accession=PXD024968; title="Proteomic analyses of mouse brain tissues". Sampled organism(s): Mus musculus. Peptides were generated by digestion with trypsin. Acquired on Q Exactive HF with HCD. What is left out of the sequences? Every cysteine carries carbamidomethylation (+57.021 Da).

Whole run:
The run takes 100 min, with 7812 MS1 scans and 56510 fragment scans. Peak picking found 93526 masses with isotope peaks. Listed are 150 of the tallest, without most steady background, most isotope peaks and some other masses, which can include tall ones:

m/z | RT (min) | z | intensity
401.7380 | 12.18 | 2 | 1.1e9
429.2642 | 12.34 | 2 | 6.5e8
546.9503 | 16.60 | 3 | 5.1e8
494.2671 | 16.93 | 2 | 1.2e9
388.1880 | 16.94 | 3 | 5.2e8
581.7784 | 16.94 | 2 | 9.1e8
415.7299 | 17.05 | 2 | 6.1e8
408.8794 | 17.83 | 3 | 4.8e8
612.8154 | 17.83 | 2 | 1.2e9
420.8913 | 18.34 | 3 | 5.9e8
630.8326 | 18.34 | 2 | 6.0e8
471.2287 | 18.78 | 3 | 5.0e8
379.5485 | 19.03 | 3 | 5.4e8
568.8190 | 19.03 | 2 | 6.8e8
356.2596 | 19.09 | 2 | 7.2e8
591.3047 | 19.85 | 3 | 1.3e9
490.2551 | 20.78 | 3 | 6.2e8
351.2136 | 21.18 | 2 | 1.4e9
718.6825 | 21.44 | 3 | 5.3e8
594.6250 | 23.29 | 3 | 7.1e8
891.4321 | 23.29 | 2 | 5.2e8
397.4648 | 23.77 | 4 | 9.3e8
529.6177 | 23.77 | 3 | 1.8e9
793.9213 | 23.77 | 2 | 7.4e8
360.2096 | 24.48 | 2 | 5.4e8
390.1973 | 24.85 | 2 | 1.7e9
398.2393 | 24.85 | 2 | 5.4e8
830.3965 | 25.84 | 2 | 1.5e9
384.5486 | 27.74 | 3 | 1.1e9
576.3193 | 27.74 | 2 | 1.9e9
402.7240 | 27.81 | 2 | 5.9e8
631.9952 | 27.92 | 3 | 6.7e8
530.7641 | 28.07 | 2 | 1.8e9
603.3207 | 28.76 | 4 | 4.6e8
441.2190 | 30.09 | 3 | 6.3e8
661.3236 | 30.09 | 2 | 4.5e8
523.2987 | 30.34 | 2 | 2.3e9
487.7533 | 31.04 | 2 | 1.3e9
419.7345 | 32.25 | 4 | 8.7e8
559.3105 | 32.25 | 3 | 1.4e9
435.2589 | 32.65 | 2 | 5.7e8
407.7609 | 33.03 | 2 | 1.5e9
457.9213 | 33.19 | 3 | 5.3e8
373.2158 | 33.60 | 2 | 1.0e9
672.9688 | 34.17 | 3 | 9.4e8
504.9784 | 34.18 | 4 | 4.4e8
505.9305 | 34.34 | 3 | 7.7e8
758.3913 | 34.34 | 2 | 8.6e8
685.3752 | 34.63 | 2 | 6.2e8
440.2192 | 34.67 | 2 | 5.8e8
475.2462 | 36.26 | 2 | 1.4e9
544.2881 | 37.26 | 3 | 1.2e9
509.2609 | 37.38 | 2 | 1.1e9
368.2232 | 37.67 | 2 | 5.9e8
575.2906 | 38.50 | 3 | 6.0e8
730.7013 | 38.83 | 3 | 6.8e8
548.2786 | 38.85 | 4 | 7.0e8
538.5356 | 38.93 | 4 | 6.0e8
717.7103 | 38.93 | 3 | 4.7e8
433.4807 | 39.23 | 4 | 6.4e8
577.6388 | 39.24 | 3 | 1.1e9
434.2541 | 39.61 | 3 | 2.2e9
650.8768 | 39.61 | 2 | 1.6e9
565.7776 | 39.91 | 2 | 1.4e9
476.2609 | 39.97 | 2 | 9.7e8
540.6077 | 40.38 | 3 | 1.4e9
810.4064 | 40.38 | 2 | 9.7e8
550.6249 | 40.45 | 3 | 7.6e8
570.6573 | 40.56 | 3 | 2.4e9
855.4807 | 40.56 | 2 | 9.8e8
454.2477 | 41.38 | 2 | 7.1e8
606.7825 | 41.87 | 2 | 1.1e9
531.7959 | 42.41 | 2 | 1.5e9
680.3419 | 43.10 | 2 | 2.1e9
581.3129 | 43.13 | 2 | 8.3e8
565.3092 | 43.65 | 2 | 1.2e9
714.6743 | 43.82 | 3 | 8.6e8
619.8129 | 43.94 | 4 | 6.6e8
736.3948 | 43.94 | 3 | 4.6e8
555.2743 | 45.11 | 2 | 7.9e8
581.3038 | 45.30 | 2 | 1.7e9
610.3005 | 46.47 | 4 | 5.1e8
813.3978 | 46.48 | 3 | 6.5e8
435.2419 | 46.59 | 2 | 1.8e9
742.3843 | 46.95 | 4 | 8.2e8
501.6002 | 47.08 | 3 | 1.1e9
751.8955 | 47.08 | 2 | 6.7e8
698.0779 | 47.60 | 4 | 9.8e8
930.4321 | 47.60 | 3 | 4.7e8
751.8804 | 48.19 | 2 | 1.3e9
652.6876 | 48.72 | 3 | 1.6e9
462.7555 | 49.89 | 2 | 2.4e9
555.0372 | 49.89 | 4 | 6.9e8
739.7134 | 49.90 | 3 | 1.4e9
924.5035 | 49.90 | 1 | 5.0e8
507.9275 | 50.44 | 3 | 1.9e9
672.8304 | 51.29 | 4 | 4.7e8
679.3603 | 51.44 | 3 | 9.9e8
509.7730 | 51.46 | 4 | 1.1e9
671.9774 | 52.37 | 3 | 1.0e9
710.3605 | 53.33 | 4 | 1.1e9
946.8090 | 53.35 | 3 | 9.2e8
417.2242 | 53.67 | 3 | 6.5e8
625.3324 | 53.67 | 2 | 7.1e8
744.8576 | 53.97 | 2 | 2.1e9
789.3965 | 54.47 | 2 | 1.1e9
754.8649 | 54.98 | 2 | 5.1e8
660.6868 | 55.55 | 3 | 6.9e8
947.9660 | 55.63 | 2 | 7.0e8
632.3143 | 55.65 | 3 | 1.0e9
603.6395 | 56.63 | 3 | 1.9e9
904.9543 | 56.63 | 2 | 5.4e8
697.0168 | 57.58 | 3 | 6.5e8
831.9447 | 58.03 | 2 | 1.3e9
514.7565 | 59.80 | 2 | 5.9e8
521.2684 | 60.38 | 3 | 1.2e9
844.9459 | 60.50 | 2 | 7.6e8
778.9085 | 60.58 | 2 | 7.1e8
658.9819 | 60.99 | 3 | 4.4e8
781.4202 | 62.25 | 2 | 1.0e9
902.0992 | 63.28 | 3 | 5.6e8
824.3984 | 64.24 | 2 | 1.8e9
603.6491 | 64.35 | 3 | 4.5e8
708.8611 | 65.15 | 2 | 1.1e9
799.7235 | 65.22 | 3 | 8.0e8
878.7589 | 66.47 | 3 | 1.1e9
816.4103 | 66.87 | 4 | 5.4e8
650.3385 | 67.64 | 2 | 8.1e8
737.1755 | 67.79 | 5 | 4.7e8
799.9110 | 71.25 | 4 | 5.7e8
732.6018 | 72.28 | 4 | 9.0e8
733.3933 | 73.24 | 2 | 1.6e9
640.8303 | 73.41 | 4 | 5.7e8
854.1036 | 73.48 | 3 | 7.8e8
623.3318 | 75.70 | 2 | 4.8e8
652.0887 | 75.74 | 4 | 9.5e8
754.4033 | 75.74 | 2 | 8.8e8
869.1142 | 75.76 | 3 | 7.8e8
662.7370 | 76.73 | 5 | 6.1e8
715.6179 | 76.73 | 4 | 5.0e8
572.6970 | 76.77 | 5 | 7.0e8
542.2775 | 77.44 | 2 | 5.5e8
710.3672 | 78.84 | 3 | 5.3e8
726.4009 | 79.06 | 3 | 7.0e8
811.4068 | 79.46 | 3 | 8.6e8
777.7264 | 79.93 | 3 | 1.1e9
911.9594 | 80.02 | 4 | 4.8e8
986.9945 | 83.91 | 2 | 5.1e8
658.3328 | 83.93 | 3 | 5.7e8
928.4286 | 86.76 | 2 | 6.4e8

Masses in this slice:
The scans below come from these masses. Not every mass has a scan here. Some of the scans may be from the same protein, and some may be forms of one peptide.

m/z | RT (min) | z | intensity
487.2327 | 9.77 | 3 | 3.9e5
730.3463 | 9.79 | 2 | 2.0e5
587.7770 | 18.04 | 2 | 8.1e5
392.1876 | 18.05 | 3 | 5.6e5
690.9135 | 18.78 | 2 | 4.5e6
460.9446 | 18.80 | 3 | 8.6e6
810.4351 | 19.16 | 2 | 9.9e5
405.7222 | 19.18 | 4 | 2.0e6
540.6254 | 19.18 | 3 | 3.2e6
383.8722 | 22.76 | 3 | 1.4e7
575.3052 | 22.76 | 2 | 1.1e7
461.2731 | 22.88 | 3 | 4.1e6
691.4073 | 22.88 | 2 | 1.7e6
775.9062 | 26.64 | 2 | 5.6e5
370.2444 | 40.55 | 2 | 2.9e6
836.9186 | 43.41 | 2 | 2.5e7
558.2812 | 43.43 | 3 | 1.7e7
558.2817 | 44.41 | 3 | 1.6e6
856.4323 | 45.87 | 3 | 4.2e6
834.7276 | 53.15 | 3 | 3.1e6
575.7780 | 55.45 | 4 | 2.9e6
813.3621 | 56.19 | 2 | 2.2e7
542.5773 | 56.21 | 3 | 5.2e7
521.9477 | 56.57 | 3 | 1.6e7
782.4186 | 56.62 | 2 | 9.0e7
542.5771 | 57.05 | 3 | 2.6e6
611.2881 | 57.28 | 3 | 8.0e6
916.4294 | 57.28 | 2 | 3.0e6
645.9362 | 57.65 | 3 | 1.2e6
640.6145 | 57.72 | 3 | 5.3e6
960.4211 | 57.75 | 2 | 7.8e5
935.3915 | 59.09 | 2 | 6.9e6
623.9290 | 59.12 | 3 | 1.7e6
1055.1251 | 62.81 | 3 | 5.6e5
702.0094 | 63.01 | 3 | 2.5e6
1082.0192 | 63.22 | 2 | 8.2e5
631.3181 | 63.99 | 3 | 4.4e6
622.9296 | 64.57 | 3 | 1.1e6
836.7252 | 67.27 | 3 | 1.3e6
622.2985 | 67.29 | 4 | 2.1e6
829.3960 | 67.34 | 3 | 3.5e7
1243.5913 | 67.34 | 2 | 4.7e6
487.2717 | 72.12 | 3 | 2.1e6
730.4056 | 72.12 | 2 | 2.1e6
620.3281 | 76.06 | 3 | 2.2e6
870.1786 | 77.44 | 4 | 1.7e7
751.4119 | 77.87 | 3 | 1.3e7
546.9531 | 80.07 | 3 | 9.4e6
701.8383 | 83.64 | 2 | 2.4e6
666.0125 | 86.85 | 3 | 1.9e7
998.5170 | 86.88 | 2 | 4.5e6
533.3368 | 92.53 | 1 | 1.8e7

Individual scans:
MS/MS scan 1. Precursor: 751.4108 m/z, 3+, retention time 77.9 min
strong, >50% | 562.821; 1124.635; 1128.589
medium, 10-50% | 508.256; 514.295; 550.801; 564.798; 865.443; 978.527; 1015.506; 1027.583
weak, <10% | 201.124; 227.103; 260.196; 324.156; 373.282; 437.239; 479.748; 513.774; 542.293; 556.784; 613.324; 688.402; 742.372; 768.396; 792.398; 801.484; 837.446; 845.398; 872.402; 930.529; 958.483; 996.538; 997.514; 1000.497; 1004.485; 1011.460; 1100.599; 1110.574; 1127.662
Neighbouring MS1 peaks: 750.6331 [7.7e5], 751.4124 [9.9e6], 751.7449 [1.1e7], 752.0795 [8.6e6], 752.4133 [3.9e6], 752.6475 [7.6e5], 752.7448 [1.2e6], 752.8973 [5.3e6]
Peptide candidates: no reliable match

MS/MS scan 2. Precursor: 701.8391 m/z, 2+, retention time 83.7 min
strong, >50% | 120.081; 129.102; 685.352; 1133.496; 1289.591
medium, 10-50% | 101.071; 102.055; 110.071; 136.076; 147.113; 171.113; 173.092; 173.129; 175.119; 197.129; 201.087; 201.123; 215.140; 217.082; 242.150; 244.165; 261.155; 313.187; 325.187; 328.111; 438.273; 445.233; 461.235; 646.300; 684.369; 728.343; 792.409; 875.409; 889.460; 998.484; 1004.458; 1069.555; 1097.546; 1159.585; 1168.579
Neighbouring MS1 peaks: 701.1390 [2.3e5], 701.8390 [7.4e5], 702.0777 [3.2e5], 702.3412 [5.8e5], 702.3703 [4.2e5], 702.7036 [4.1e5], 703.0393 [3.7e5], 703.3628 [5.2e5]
Peptide candidates: no confident match

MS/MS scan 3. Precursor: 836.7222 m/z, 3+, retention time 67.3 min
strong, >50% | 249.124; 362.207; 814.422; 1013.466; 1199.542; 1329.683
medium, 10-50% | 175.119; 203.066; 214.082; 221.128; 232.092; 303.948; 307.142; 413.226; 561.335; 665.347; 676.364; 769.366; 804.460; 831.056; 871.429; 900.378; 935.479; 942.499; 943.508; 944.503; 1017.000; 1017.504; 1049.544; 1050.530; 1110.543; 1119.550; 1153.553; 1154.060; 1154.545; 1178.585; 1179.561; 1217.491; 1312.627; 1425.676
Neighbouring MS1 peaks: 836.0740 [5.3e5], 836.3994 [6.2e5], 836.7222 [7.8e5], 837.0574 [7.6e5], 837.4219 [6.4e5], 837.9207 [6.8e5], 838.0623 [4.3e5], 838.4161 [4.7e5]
Peptide candidates:
1. SDSGEYELSVQIENMKDTATIR and a sodium ion in place of a proton (+21.982 Da), position not fixed by the fragments	40%
Peak identities:
676.364  y6
561.335  y5
804.460  y7
1017.504  y17++ M+1
1217.491  b11
1049.544  y9
1154.060  y20++ M+1
1178.585  y10
175.119  y1
831.056  precursor-NH3+++
203.066  b2
1017.000  y17++
769.366  y20+++
1153.553  y20++

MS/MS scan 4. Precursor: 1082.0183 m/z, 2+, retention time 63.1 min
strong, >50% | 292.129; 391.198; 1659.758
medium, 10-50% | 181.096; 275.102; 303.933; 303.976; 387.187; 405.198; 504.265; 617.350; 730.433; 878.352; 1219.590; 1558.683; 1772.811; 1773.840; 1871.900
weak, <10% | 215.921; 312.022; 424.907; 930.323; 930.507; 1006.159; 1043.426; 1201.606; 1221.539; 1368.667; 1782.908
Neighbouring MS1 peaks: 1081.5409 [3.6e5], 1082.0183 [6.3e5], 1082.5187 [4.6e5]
Peptide candidates:
1. YQVITN(-nh3)GGQCEAELIVEEK	55%
2. YQVITNGGQ(-nh3)CEAELIVEEK	15%
The peaks do not settle the modification site.
Peak identities (best match):
292.129  b2
391.198  b3
1659.758  b15
504.265  y4
1558.683  y14
405.198  y3
1219.590  y10
730.433  y6
617.350  y5
1871.900  y17
387.187  y3-H2O
275.102  b2-NH3
930.507  y8

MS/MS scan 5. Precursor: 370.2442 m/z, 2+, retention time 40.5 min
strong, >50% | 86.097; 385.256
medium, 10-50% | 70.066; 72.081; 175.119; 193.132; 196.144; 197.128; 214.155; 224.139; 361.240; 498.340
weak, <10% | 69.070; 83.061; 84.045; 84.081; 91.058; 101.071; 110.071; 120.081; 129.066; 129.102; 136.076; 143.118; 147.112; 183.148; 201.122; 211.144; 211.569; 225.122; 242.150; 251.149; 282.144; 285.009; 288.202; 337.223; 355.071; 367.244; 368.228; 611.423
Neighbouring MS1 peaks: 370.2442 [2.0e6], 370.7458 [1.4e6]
Peptide candidates:
1. AGLIPIR	98%
Peak identities:
385.256  y3
86.097  immonium L/I
361.240  precursor-H2O++
224.139  b3-H2O
175.119  y1
498.340  y4
214.155  a3
70.066  immonium P
242.150  b3
337.223  b4-H2O
288.202  y2
368.228  y3-NH3
211.144  int(IP)
183.148  int(IP-CO)
101.071  a2
611.423  y5
367.244  y3-H2O
129.066  b2

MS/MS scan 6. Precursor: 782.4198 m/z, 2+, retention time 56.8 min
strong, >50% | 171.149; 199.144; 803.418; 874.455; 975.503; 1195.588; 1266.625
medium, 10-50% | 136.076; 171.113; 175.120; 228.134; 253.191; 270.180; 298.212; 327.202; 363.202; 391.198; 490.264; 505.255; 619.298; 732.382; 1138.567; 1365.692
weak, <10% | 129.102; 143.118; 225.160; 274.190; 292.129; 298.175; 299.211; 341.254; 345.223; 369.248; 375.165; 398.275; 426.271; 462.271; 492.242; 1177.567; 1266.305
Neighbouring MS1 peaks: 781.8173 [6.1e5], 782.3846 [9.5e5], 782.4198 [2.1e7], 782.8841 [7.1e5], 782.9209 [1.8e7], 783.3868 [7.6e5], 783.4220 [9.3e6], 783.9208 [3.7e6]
Peptide candidates:
1. VVVAGYTAALNCAVR	99%
Peak identities:
199.144  b2
1195.588  y11
975.503  y9
1266.625  y12
874.455  y8
803.418  y7
171.149  a2
298.212  b3
1138.567  y10
732.382  y6
1365.692  y13
619.298  y5
327.202  int(VVAG)
175.120  y1
228.134  int(LN)
391.198  int(VAGY)
270.180  int(VVA)
171.113  int(VA)
136.076  immonium Y
505.255  y4
369.248  b4
143.118  int(VA-CO)
426.271  b5
1177.567  y11-H2O
292.129  int(AGY)
274.190  y2
341.254  a4
345.223  y3
398.275  a5

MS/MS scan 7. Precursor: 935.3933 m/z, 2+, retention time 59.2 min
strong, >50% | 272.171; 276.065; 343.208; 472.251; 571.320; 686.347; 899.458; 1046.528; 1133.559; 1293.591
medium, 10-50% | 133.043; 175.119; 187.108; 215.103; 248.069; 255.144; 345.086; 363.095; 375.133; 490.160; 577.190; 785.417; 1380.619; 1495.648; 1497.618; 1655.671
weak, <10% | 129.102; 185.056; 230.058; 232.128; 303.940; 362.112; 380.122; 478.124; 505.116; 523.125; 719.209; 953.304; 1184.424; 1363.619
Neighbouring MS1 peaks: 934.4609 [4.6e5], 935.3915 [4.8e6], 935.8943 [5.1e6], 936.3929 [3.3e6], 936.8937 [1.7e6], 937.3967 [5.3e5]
Peptide candidates:
1. DVCDSCSFNVDVEAPR	99%
Peak identities:
686.347  y6
1133.559  y10
272.171  y2
899.458  y8
343.208  y3
571.320  y5
472.251  y4
1293.591  y11
1046.528  y9
276.065  int(CD)
1380.619  y12
1495.648  y13
187.108  a2
133.043  immonium C(cam)
785.417  y7
363.095  int(CDS)
375.133  b3
215.103  b2
175.119  y1
577.190  b5
345.086  int(CDS-H2O)
490.160  b4
255.144  y2-NH3
248.069  int(SC)
1655.671  y14
953.304  b8-H2O
719.209  b6-H2O
523.125  int(CDSC)
230.058  int(SC-H2O)
1184.424  b10

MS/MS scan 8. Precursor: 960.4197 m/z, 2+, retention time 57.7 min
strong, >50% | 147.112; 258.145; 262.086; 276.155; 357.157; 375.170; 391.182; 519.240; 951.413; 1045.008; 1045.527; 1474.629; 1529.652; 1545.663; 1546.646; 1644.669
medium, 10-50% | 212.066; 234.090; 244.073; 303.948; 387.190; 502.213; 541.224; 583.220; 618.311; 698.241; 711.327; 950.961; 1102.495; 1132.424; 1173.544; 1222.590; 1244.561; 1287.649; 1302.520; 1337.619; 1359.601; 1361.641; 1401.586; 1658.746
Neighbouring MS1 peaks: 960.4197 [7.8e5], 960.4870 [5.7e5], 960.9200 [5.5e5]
Peptide candidates:
1. CTLADDAAYEVAVQDEK with a sodium ion in place of a proton (+21.982 Da); the site is not settled	90%
Peak identities:
1644.669  b15
258.145  y2-H2O
276.155  y2
262.086  b2
951.413  precursor-H2O++
1545.663  y14
147.112  y1
1474.629  y13
357.157  b3-H2O
1529.652  b14
391.182  y3
375.170  b3
519.240  y4
1401.586  b13
502.213  y4-NH3
1302.520  b12
244.073  b2-H2O
1173.544  y10
618.311  y5
1658.746  y15
234.090  a2
1359.601  y12
1102.495  y9
1132.424  b10
1244.561  y11

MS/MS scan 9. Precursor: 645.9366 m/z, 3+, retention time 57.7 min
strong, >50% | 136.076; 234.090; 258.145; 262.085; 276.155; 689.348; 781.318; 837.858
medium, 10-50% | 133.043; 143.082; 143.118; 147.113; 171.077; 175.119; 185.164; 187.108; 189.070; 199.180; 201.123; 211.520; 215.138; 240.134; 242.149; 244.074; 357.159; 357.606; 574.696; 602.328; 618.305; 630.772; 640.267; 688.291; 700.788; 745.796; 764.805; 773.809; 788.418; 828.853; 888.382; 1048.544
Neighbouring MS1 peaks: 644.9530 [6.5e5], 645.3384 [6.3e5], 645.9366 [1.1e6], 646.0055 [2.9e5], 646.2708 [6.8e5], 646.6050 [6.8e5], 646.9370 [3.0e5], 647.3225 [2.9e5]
Against scan 8, this peptide measures about 15.96 Da heavier. Recurring here: that scan's b2, y1, y2 and y5.
Peptide candidates:
1. CTLADDAAYEVAVQDEK with a calcium ion in place of two protons (+37.947 Da) (unlocalised)	90%
Peak identities:
136.076  immonium Y
258.145  y2-H2O
234.090  a2
781.318  y14++
837.858  y15++
689.348  y6
276.155  y2
262.085  b2
147.113  y1
133.043  a1
788.418  y7
828.853  y15-H2O++
618.305  y5
215.138  int(TL)
244.074  b2-H2O
357.159  b3-H2O
688.291  y12++
745.796  y13++
143.082  int(AA)
888.382  y16++
640.267  precursor-NH3+++

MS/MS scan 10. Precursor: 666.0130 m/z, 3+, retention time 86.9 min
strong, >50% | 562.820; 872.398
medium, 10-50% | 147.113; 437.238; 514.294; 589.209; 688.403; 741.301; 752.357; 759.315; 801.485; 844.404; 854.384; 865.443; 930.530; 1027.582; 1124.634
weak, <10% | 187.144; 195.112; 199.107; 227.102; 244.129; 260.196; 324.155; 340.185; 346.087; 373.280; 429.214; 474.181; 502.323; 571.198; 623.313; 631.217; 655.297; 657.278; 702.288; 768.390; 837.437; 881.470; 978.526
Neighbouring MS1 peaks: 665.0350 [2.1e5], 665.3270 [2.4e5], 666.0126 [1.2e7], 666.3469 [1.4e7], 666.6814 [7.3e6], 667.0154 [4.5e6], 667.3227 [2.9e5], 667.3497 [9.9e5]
Peptide candidates:
1. KDDDDLGIPPEIWELLK	99%
Peak identities:
562.820  y9++
872.398  b8
759.315  b7
1027.582  y8
1124.634  y9
514.294  y8++
844.404  a8
752.357  int(PPEIWE)
589.209  b5
741.301  b7-H2O
147.113  y1
930.530  y7
688.403  y5
801.485  y6
854.384  b8-H2O
437.238  int(IPPE)
227.102  b2-NH3
768.390  int(PEIWEL)
702.288  b6
324.155  int(PPE)
571.198  b5-H2O
474.181  b4
260.196  y2
340.185  int(PEI)
429.214  int(EIW)
187.144  y3++
623.313  y16+++
373.280  y3
502.323  y4
244.129  b2
346.087  int(DDD)
195.112  int(PP)

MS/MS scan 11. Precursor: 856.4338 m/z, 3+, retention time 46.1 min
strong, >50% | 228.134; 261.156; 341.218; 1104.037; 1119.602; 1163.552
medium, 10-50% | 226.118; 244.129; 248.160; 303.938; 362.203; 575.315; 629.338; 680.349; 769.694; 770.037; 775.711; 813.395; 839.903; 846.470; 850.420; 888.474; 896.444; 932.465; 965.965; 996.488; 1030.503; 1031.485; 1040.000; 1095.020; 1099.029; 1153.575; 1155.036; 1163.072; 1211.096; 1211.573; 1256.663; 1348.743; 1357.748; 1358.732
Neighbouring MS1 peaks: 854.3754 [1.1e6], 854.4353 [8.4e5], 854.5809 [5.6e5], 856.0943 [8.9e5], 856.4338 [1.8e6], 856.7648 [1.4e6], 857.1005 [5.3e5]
Peptide candidates: unknown

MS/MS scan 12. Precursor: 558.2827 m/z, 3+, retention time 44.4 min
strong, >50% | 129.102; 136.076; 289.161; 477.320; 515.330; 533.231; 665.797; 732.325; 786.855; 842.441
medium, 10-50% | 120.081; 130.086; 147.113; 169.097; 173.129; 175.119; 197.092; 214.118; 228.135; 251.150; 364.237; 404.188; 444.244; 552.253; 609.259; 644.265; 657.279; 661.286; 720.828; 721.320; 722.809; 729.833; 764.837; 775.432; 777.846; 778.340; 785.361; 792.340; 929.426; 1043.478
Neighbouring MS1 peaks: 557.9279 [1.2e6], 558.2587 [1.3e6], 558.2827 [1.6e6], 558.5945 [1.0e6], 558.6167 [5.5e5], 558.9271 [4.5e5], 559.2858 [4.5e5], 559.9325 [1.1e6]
Peptide candidates:
1. HILIYSDVAQEDGGR	99%
Peak identities:
842.441  b7
732.325  y7
289.161  y3
136.076  immonium Y
533.231  y5
477.320  b4
661.286  y6
404.188  y4
644.265  y6-NH3
175.119  y1
251.150  b2
364.237  b3

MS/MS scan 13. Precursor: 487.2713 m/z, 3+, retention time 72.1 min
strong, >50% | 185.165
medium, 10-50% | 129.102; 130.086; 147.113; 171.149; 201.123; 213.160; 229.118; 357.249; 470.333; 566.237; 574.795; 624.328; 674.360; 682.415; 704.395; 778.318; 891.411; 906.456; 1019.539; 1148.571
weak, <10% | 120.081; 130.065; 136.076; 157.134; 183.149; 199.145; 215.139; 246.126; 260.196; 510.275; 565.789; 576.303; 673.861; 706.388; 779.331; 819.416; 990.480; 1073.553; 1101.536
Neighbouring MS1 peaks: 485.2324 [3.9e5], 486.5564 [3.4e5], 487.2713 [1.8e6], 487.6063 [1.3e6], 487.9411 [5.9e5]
Peptide candidates:
1. LVVEISDPDLPLK with a sodium ion in place of a proton (+21.982 Da); the site is not settled	90%
Peak identities:
185.165  a2
229.118  int(VE)
704.395  y6
213.160  b2
201.123  int(IS)
624.328  y11++
906.456  y8
1019.539  y9
147.113  y1
357.249  y3
129.102  y1-H2O
130.086  y1-NH3
470.333  y4
171.149  int(VV-CO)
1148.571  y10
674.360  y12++ M+1
574.795  y10++
510.275  y9++
673.861  y12++
990.480  b9
565.789  y10-H2O++
199.145  int(VV)
819.416  y7
260.196  y2

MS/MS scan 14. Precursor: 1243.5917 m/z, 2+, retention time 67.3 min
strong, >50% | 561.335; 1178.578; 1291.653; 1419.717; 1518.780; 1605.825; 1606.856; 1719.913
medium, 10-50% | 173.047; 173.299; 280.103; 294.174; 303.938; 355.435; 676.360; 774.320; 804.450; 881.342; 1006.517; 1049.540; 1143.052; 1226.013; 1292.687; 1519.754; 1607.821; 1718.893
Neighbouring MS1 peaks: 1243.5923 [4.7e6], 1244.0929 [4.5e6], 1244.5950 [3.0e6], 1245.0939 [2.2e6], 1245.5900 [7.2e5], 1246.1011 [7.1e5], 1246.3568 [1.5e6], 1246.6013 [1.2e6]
Peptide candidates:
1. SDSGEYELSVQIENMKDTATIR	90%
Peak identities:
1605.825  y14
1419.717  y12
1178.578  y10
1518.780  y13
561.335  y5
1291.653  y11
1049.540  y9
676.360  y6
881.342  b8
804.450  y7
1718.893  y15

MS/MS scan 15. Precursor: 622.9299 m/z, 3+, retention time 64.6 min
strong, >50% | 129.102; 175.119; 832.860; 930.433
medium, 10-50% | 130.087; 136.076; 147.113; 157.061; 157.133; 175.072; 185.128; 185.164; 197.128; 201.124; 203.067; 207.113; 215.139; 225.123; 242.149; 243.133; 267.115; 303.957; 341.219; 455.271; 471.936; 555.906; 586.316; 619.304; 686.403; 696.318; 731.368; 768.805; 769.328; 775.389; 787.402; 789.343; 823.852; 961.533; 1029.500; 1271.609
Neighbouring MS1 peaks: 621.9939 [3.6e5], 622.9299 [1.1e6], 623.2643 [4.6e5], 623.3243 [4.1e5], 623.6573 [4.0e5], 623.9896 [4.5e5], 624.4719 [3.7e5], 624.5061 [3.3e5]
Peptide candidates:
1. SDSGEYELSVQIENMK with a calcium ion in place of two protons (+37.947 Da); the site is not settled	40%
Peak identities:
129.102  y1-H2O
832.860  y14++
147.113  y1
136.076  immonium Y
175.072  a2
203.067  b2
130.087  y1-NH3
823.852  y14-H2O++
341.219  int(VQI)
789.343  y13++
696.318  y11++

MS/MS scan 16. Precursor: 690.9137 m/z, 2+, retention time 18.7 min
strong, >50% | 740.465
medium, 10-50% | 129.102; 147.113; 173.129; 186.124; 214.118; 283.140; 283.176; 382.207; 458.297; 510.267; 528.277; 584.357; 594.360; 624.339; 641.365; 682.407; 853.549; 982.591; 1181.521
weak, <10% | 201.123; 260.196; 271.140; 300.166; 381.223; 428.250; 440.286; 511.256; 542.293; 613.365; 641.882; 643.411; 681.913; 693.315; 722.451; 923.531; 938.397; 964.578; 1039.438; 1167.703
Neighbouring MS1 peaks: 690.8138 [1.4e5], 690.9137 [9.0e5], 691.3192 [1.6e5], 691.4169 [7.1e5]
Peptide candidates:
1. VNGKELPGKPTIK	99%
Peak identities:
740.465  y7
458.297  y4
641.365  b6
129.102  y1-H2O
982.591  y9
853.549  y8
186.124  a2
528.277  b5
594.360  int(PGKPTI)
584.357  y11++
283.176  int(PGK)
214.118  b2
147.113  y1
382.207  b4-NH3
510.267  b5-H2O
624.339  b6-NH3
381.223  b4-H2O
681.913  precursor-H2O++
1167.703  y11
440.286  y4-H2O
613.365  a6
271.140  b3
923.531  b9
511.256  b5-NH3
300.166  int(NGK)
428.250  int(GKEL)
722.451  y7-H2O
964.578  y9-H2O
643.411  y6
260.196  y2

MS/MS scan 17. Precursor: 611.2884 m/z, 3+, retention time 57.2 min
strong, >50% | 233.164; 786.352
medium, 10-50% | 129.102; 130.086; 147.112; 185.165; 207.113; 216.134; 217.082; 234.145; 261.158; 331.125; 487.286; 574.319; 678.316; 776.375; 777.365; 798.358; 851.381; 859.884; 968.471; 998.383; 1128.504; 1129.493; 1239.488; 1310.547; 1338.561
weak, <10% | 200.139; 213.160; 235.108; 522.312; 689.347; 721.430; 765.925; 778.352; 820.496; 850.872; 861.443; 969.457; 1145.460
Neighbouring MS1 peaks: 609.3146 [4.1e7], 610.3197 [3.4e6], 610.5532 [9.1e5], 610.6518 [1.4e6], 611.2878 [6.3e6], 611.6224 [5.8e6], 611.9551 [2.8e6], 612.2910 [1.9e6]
Peptide candidates:
1. IFSENICGLSDSPGVSK and a sodium ion in place of a proton (+21.982 Da), position not fixed by the fragments	90%
Peak identities:
233.164  a2
786.352  y15++
234.145  y2
859.884  y16++
1128.504  y11
574.319  y6
261.158  b2
129.102  y1-H2O
487.286  y5
968.471  y10
147.112  y1
678.316  y13++
130.086  y1-NH3
331.125  int(SEN)
217.082  int(SE)
798.358  y8
851.381  y16-NH3++
207.113  int(FS-CO)
216.134  y2-H2O
850.872  y16-H2O++
235.108  int(FS)

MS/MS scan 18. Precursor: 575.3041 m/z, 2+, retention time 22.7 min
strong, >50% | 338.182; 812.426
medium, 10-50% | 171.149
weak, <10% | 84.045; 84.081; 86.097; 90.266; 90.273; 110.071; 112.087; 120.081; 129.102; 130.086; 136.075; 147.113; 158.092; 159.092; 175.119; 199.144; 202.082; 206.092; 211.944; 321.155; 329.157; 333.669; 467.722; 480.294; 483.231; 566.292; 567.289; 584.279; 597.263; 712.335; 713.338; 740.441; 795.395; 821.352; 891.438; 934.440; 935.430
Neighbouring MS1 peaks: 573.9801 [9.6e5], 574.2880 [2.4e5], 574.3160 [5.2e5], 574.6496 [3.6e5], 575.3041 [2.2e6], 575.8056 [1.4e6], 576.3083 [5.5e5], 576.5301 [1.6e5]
Peptide candidates:
1. VVLGDRGDYR	90%
Peak identities:
338.182  y2
812.426  b8
171.149  a2
333.669  y5++
175.119  y1
199.144  b2
86.097  immonium L/I
934.440  y8-NH3
321.155  y2-NH3
821.352  y7-NH3
329.157  int(GDR)
136.075  immonium Y
795.395  b8-NH3
112.087  immonium R-NH3
158.092  y1-NH3
467.722  y8-NH3++
Looks chimeric with: RNPDTQWITKPVHK (3+, m/z 573.98): y1 147.113, y4 480.294, b4 483.231, b5 584.279, b6 712.335

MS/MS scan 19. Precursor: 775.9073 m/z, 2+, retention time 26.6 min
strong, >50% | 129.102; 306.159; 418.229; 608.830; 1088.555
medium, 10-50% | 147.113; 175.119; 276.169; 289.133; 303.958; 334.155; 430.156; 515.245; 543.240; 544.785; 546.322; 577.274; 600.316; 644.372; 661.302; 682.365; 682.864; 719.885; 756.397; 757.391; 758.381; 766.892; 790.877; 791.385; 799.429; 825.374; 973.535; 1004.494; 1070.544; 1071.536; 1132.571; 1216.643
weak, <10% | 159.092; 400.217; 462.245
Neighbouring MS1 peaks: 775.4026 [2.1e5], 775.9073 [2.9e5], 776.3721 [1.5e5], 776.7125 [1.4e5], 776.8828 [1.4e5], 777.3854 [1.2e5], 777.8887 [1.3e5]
Peptide candidates:
1. WFKN(deam)GQEIKPSSK selected as M+1	90%
Peak identities:
1088.555  y10
129.102  y1-H2O
418.229  y4
608.830  y11++
306.159  a2
973.535  y9
546.322  y5
334.155  b2
1216.643  y11
1132.571  b9
766.892  precursor-NH3++
147.113  y1
276.169  int(FK)
1004.494  b8
682.864  y12++ M+1
577.274  b4
1071.536  y10-NH3
600.316  y11-NH3++
682.365  y12++
544.785  y10++
430.156  int(N(deam)GQE)
1070.544  y10-H2O
159.092  immonium W
400.217  y4-H2O
462.245  b3

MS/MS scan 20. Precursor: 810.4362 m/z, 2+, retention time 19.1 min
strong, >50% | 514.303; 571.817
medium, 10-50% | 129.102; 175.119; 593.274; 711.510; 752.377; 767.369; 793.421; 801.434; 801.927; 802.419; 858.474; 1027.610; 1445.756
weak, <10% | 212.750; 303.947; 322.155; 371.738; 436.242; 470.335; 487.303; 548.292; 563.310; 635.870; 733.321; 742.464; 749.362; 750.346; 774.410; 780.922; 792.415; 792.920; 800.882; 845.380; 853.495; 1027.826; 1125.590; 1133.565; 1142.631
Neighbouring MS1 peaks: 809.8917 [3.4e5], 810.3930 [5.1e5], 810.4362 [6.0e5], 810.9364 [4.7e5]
Peptide candidates:
1. WYKN(deam)GVEVRPSKR	99%
Peak identities:
514.303  y9++
571.817  y10++
175.119  y1
801.927  precursor-NH3++
801.434  precursor-H2O++
1027.610  y9
1445.756  b12
593.274  b4
487.303  y4
742.464  y6
1142.631  y10
322.155  a2
1125.590  y10-NH3
371.738  y6++
563.310  y10-NH3++
635.870  y11++
1133.565  b9
749.362  b6
853.495  y7-H2O

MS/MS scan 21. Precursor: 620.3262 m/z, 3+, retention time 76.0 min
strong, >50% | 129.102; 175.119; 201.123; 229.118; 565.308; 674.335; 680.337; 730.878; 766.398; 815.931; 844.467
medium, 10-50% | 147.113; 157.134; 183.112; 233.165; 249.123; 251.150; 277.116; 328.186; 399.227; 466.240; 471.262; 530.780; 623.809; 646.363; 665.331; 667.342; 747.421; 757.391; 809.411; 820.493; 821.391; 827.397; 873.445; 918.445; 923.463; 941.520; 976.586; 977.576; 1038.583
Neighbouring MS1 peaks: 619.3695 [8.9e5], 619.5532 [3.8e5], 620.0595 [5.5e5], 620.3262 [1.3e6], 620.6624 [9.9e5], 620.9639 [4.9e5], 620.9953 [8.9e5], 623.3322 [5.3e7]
Peptide candidates:
1. LDVAITGEPPPTATWLR with a sodium ion in place of a proton (+21.982 Da) (unlocalised)	90%
Peak identities:
766.398  y14++
674.335  y12++
730.878  y13++
844.467  y7
201.123  a2
229.118  b2
175.119  y1
815.931  y15++
821.391  b8
873.445  y16++
328.186  b3
1038.583  y9
623.809  y11++
665.331  y12-H2O++
757.391  y14-H2O++
918.445  b9
941.520  y8
747.421  y6
399.227  b4
471.262  y8++
646.363  y5

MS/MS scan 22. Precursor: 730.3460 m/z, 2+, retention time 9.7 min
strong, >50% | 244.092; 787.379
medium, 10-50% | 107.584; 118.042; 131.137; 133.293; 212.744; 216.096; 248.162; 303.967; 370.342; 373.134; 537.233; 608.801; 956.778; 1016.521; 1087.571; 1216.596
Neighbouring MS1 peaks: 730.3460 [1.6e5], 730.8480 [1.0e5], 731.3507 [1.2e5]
Peptide candidates:
1. NEEATKHLECTK	99%
Peak identities:
787.379  y6
244.092  b2
1016.521  y8
537.233  y4
1216.596  y10
373.134  b3
608.801  y10++
248.162  y2
216.096  a2

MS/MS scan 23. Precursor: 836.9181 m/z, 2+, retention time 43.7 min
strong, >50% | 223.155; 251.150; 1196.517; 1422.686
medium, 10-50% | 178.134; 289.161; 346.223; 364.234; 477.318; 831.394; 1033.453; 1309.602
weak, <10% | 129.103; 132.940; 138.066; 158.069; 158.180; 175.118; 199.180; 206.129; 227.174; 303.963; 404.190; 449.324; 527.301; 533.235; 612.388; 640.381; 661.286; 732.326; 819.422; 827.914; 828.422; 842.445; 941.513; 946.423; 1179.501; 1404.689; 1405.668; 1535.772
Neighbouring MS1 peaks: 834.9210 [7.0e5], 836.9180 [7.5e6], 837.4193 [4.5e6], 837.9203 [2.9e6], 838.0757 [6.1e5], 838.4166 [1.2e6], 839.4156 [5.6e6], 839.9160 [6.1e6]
The same neutral mass as scan 12, in a different charge state. Recurring here: scan 12's b4, b7, y1, y3, y4, y5, y6 and y7.
Peptide candidates:
1. HILIYSDVAQEDGGR	99%
Peak identities:
1422.686  y13
223.155  a2
251.150  b2
1196.517  y11
346.223  b3-H2O
1309.602  y12
1033.453  y10
364.234  b3
289.161  y3
831.394  y8
477.318  b4
732.326  y7
1535.772  y14
946.423  y9
640.381  b5
449.324  a4
404.190  y4
661.286  y6
227.174  int(IL)
175.118  y1
828.422  precursor-H2O++ M+1
827.914  precursor-H2O++
612.388  a5
842.445  b7
1405.668  y13-NH3
199.180  int(IL-CO)
533.235  y5
1179.501  y11-NH3
941.513  b8

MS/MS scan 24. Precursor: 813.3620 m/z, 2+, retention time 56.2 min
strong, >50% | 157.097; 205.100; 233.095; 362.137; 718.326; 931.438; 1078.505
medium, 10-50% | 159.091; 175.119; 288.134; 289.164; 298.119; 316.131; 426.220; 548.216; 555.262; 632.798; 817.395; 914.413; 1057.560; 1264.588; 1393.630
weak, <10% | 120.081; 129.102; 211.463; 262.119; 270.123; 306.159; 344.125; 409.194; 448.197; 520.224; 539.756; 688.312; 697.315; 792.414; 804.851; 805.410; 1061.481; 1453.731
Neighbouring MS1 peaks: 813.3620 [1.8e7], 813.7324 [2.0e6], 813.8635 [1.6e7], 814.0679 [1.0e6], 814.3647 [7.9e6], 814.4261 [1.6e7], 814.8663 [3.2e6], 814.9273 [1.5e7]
Peptide candidates:
1. TMEWFNVYEHNR	99%
Peak identities:
931.438  y7
1078.505  y8
718.326  y5
205.100  a2
233.095  b2
362.137  b3
1264.588  y9
817.395  y6
426.220  y3
1393.630  y10
555.262  y4
159.091  immonium W
175.119  y1
289.164  y2
316.131  int(EW)
548.216  b4
914.413  y7-NH3
298.119  int(EW-H2O)
288.134  int(EW-CO)
632.798  y9++
1061.481  y8-NH3
120.081  immonium F
539.756  y8++
344.125  b3-H2O
688.312  y10-H2O++
448.197  int(WFN)
697.315  y10++
804.851  precursor-NH3++
520.224  a4
262.119  int(FN)

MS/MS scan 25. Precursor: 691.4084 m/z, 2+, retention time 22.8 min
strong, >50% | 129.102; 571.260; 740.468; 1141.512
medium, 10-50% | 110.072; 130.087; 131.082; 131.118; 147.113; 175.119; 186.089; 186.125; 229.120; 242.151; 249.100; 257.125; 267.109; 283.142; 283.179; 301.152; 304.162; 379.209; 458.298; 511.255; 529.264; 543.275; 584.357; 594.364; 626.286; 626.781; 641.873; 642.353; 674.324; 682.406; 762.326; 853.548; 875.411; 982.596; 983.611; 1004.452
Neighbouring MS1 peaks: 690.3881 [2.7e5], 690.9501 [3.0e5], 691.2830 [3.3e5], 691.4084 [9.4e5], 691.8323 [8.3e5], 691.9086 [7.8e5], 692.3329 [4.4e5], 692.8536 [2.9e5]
Relative to scan 16, this peptide measures about 0.99 Da heavier. Recurring here: scan 16's y1, y4, y7, y8, y9 and y11++. Moved by the same mass: that scan's b5 to 529.264, b6 to 642.353.
Peptide candidates:
1. VN(deam)GKELPGKPTIK	99%
Peak identities:
740.468  y7
129.102  y1-H2O
642.353  b6
458.298  y4
641.873  y12++
853.548  y8
584.357  y11++
682.406  precursor-H2O++
982.596  y9
147.113  y1
529.264  b5
594.364  int(PGKPTI)
511.255  b5-H2O
283.179  int(PGK)
130.087  y1-NH3
301.152  int(N(deam)GK)

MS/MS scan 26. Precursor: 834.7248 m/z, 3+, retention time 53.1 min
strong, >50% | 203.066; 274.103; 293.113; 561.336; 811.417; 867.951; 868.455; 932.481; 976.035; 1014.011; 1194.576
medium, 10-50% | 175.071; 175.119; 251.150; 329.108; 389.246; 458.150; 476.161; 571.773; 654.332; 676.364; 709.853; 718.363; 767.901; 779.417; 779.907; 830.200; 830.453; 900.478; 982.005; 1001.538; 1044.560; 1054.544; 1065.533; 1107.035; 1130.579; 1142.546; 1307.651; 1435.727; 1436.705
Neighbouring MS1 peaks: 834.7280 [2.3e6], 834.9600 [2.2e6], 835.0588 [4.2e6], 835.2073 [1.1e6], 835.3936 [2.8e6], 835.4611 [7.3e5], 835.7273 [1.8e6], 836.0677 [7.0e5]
Relative to scan 14, this peptide measures about 15.98 Da heavier. Shared peaks include that scan's y5 and y6. Moved by the same mass: that scan's y9 to 1065.533, y10 to 1194.576, y11 to 1307.651, y12 to 1435.727.
Peptide candidates:
1. SDSGEYELSVQIENM(ox)KDTATIR	99%
Peak identities:
811.417  y14++
868.455  y15++ M+1
1014.011  y17++
203.066  b2
1194.576  y10
867.951  y15++
932.481  y16++
274.103  int(SGE)
293.113  int(EY)
561.336  y5
458.150  b5-H2O
1130.579  y10-CH4SO
767.901  y13++
779.417  y14-CH4SO++
676.364  y6
1307.651  y11
175.119  y1
1065.533  y9
900.478  y16-CH4SO++
1001.538  y9-CH4SO
982.005  y17-CH4SO++
1435.727  y12
718.363  y12++
329.108  b4-H2O
476.161  b5
389.246  y3
175.071  a2
1107.035  y19++
709.853  y12-NH3++
654.332  y11++

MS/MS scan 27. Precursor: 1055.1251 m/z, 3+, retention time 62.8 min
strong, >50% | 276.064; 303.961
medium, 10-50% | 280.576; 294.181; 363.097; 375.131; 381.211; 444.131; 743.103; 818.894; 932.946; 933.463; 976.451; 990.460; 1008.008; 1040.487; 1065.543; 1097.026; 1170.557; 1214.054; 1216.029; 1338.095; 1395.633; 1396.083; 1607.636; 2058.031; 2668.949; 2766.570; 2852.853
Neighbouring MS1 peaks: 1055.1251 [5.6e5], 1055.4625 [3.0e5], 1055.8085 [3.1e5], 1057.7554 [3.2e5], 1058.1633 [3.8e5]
Peptide candidates:
1. DVCDSCSFNVDVEAPRQDSSGQSLESFK	90%
Peak identities:
818.894  y15++
990.460  y18++
1170.557  y21++
1097.026  y20++
375.131  b3
1214.054  y22++
363.097  int(CDS)
381.211  y3
932.946  y17++
294.181  y2

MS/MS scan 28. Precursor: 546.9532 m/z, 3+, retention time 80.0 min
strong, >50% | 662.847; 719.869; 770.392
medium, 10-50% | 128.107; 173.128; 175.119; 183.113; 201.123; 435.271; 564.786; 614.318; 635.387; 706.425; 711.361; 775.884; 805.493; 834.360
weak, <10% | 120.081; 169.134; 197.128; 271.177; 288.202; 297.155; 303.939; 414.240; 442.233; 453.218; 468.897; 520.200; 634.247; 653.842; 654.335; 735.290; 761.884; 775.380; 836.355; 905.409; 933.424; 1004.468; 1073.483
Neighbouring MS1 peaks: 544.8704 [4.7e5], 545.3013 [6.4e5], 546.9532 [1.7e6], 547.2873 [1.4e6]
Peptide candidates:
1. VTNPVGEDVASIFLR, carrying a sodium ion in place of a proton (+21.982 Da) at an undetermined site	90%
Peak identities:
662.847  y12++
719.869  y13++
770.392  y14++
635.387  y5
435.271  y3
834.360  b8
173.128  a2
706.425  y6
175.119  y1
201.123  b2
564.786  y10++
805.493  y7
711.361  y13-NH3++
614.318  y11++
183.113  b2-H2O
933.424  b9
288.202  y2
297.155  b3-H2O
169.134  int(PV-CO)
120.081  immonium F
653.842  y12-H2O++
442.233  y12+++
1004.468  b10
761.884  y14-NH3++
654.335  y12-NH3++
520.200  int(PVGE(na)D)
271.177  y2-NH3
197.128  int(PV)
1073.483  b11-H2O

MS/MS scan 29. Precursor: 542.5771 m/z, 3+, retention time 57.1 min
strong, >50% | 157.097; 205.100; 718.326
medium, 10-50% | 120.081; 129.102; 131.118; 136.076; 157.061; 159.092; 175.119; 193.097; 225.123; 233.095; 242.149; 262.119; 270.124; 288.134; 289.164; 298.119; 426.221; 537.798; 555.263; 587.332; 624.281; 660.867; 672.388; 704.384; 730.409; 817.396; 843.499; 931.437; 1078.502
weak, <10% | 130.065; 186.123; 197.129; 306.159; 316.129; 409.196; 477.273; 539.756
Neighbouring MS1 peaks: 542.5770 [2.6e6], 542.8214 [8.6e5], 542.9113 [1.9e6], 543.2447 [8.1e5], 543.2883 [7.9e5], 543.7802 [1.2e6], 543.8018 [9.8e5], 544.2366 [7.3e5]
The same neutral mass as scan 24, at another charge. Recurring here: scan 24's y2, y3, y4, y5, y6, y7, y8 and y8++.
Peptide candidates:
1. TMEWFNVYEHNR	99%
Peak identities:
718.326  y5
205.100  a2
136.076  immonium Y
931.437  y7
120.081  immonium F
1078.502  y8
426.221  y3
555.263  y4
175.119  y1
817.396  y6
233.095  b2
159.092  immonium W
262.119  int(FN)
288.134  int(EW-CO)
298.119  int(EW-H2O)
624.281  y9-NH3++
289.164  y2
316.129  int(EW)
539.756  y8++

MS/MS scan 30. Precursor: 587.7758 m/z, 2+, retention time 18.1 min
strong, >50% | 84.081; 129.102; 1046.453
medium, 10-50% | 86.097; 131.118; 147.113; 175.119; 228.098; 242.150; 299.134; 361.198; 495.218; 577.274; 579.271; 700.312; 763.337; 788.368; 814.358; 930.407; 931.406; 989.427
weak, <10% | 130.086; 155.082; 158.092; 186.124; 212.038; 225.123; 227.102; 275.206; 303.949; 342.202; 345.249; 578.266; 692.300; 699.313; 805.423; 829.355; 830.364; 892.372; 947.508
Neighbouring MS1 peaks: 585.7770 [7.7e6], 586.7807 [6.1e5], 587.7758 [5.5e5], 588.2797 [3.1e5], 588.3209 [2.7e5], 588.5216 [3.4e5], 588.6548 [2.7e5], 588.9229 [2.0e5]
Peptide candidates:
1. KGPEADSEWR	99%
Peak identities:
84.081  immonium K-NH3
1046.453  y9
361.198  y2
763.337  y6
495.218  y8++
175.119  y1
577.274  y4
989.427  y8
814.358  b8
186.124  b2
892.372  y7
692.300  y5
158.092  y1-NH3

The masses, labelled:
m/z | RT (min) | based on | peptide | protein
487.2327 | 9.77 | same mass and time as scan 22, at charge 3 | NEEATKHLECTK | Fxr1
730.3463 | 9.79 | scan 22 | NEEATKHLECTK | Fxr1
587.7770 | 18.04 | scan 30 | KGPEADSEWR | Eif3a
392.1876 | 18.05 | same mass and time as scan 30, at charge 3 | KGPEADSEWR | Eif3a
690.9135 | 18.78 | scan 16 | VNGKELPGKPTIK | Mybpc2
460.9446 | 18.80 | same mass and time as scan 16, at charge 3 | VNGKELPGKPTIK | Mybpc2
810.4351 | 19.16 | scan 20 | WYKN(deam)GVEVRPSKR | Mybpc2
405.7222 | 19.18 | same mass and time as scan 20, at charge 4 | WYKN(deam)GVEVRPSKR | Mybpc2
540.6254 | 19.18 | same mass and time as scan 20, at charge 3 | WYKN(deam)GVEVRPSKR | Mybpc2
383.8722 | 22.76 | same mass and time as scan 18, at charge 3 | VVLGDRGDYR | Mybpc2
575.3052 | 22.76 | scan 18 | VVLGDRGDYR | Mybpc2
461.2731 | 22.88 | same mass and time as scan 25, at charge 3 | VN(deam)GKELPGKPTIK | Mybpc2
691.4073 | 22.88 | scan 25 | VN(deam)GKELPGKPTIK | Mybpc2
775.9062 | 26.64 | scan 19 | WFKN(deam)GQEIKPSSK selected as M+1 | Mybpc2
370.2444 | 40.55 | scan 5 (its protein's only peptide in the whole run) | AGLIPIR | Srbd1 (rests on one peptide)
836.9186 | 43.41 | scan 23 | HILIYSDVAQEDGGR | Mybpc2
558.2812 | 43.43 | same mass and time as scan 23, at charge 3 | HILIYSDVAQEDGGR | Mybpc2
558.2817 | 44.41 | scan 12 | HILIYSDVAQEDGGR | Mybpc2
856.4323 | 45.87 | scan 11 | unknown | -
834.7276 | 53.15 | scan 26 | SDSGEYELSVQIENM(ox)KDTATIR | Mybpc2
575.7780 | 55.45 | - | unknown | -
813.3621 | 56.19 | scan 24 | TMEWFNVYEHNR | Mybpc2
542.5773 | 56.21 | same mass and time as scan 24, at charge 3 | TMEWFNVYEHNR | Mybpc2
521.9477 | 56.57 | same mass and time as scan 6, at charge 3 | VVVAGYTAALNCAVR | Mybpc2
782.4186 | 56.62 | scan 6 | VVVAGYTAALNCAVR | Mybpc2
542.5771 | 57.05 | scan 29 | TMEWFNVYEHNR | Mybpc2
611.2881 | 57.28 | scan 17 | IFSENICGLSDSPGVSK, carrying a sodium ion in place of a proton (+21.982 Da) at an undetermined site | Mybpc2
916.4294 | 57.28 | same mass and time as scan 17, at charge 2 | IFSENICGLSDSPGVSK plus a sodium ion in place of a proton (+21.982 Da), site not determined | Mybpc2
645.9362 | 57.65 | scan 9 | CTLADDAAYEVAVQDEK, carrying a calcium ion in place of two protons (+37.947 Da) at an undetermined site | Mybpc2
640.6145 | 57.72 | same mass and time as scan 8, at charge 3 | CTLADDAAYEVAVQDEK plus a sodium ion in place of a proton (+21.982 Da), site not determined | Mybpc2
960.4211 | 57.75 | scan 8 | CTLADDAAYEVAVQDEK and a sodium ion in place of a proton (+21.982 Da), position not fixed by the fragments | Mybpc2
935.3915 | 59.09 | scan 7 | DVCDSCSFNVDVEAPR | Mybpc2
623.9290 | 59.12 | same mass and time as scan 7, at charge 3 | DVCDSCSFNVDVEAPR | Mybpc2
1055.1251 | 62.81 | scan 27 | DVCDSCSFNVDVEAPRQDSSGQSLESFK | Mybpc2
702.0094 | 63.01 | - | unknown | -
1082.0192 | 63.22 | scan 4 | YQVITN(-nh3)GGQCEAELIVEEK (uncertain) | Mybpc2, if the peptide is right
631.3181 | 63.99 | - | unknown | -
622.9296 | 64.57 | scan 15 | SDSGEYELSVQIENMK plus a calcium ion in place of two protons (+37.947 Da), site not determined (only a guess) | Mybpc2, if the peptide is right
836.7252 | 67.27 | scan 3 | SDSGEYELSVQIENMKDTATIR + a sodium ion in place of a proton (+21.982 Da) (site open) (only a guess) | Mybpc2, if the peptide is right
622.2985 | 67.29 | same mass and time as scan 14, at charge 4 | SDSGEYELSVQIENMKDTATIR | Mybpc2
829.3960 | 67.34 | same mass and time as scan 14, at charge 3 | SDSGEYELSVQIENMKDTATIR | Mybpc2
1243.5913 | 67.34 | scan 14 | SDSGEYELSVQIENMKDTATIR | Mybpc2
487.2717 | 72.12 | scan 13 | LVVEISDPDLPLK with a sodium ion in place of a proton (+21.982 Da); the site is not settled | Mybpc2
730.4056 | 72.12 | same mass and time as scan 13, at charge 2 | LVVEISDPDLPLK, carrying a sodium ion in place of a proton (+21.982 Da) at an undetermined site | Mybpc2
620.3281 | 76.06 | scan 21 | LDVAITGEPPPTATWLR and a sodium ion in place of a proton (+21.982 Da), position not fixed by the fragments | Mybpc2
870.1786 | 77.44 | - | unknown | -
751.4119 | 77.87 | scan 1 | unknown | -
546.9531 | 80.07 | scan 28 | VTNPVGEDVASIFLR plus a sodium ion in place of a proton (+21.982 Da), site not determined | Mybpc2
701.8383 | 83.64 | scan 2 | unknown | -
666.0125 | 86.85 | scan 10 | KDDDDLGIPPEIWELLK | Mybpc2
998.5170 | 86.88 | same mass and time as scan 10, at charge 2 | KDDDDLGIPPEIWELLK | Mybpc2
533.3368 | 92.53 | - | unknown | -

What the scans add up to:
- Scans 6, 7, 8, 9, 10, 12, 13, 14, 16, 17, 18, 19, 20, 21, 23, 24, 25, 26, 27, 28 and 29: 16 peptides of Myosin-binding protein C, fast-type (Mybpc2, Q5XKE0). These scans cover residues 71-83, 122-131, 138-165, 198-214, 271-296, 313-329, 399-413, 466-478, 559-575, 615-629, 900-921, 971-982, 1001-1017 and 1053-1067 of its 1136 residues. Scans 3, 4 and 15 may belong here too.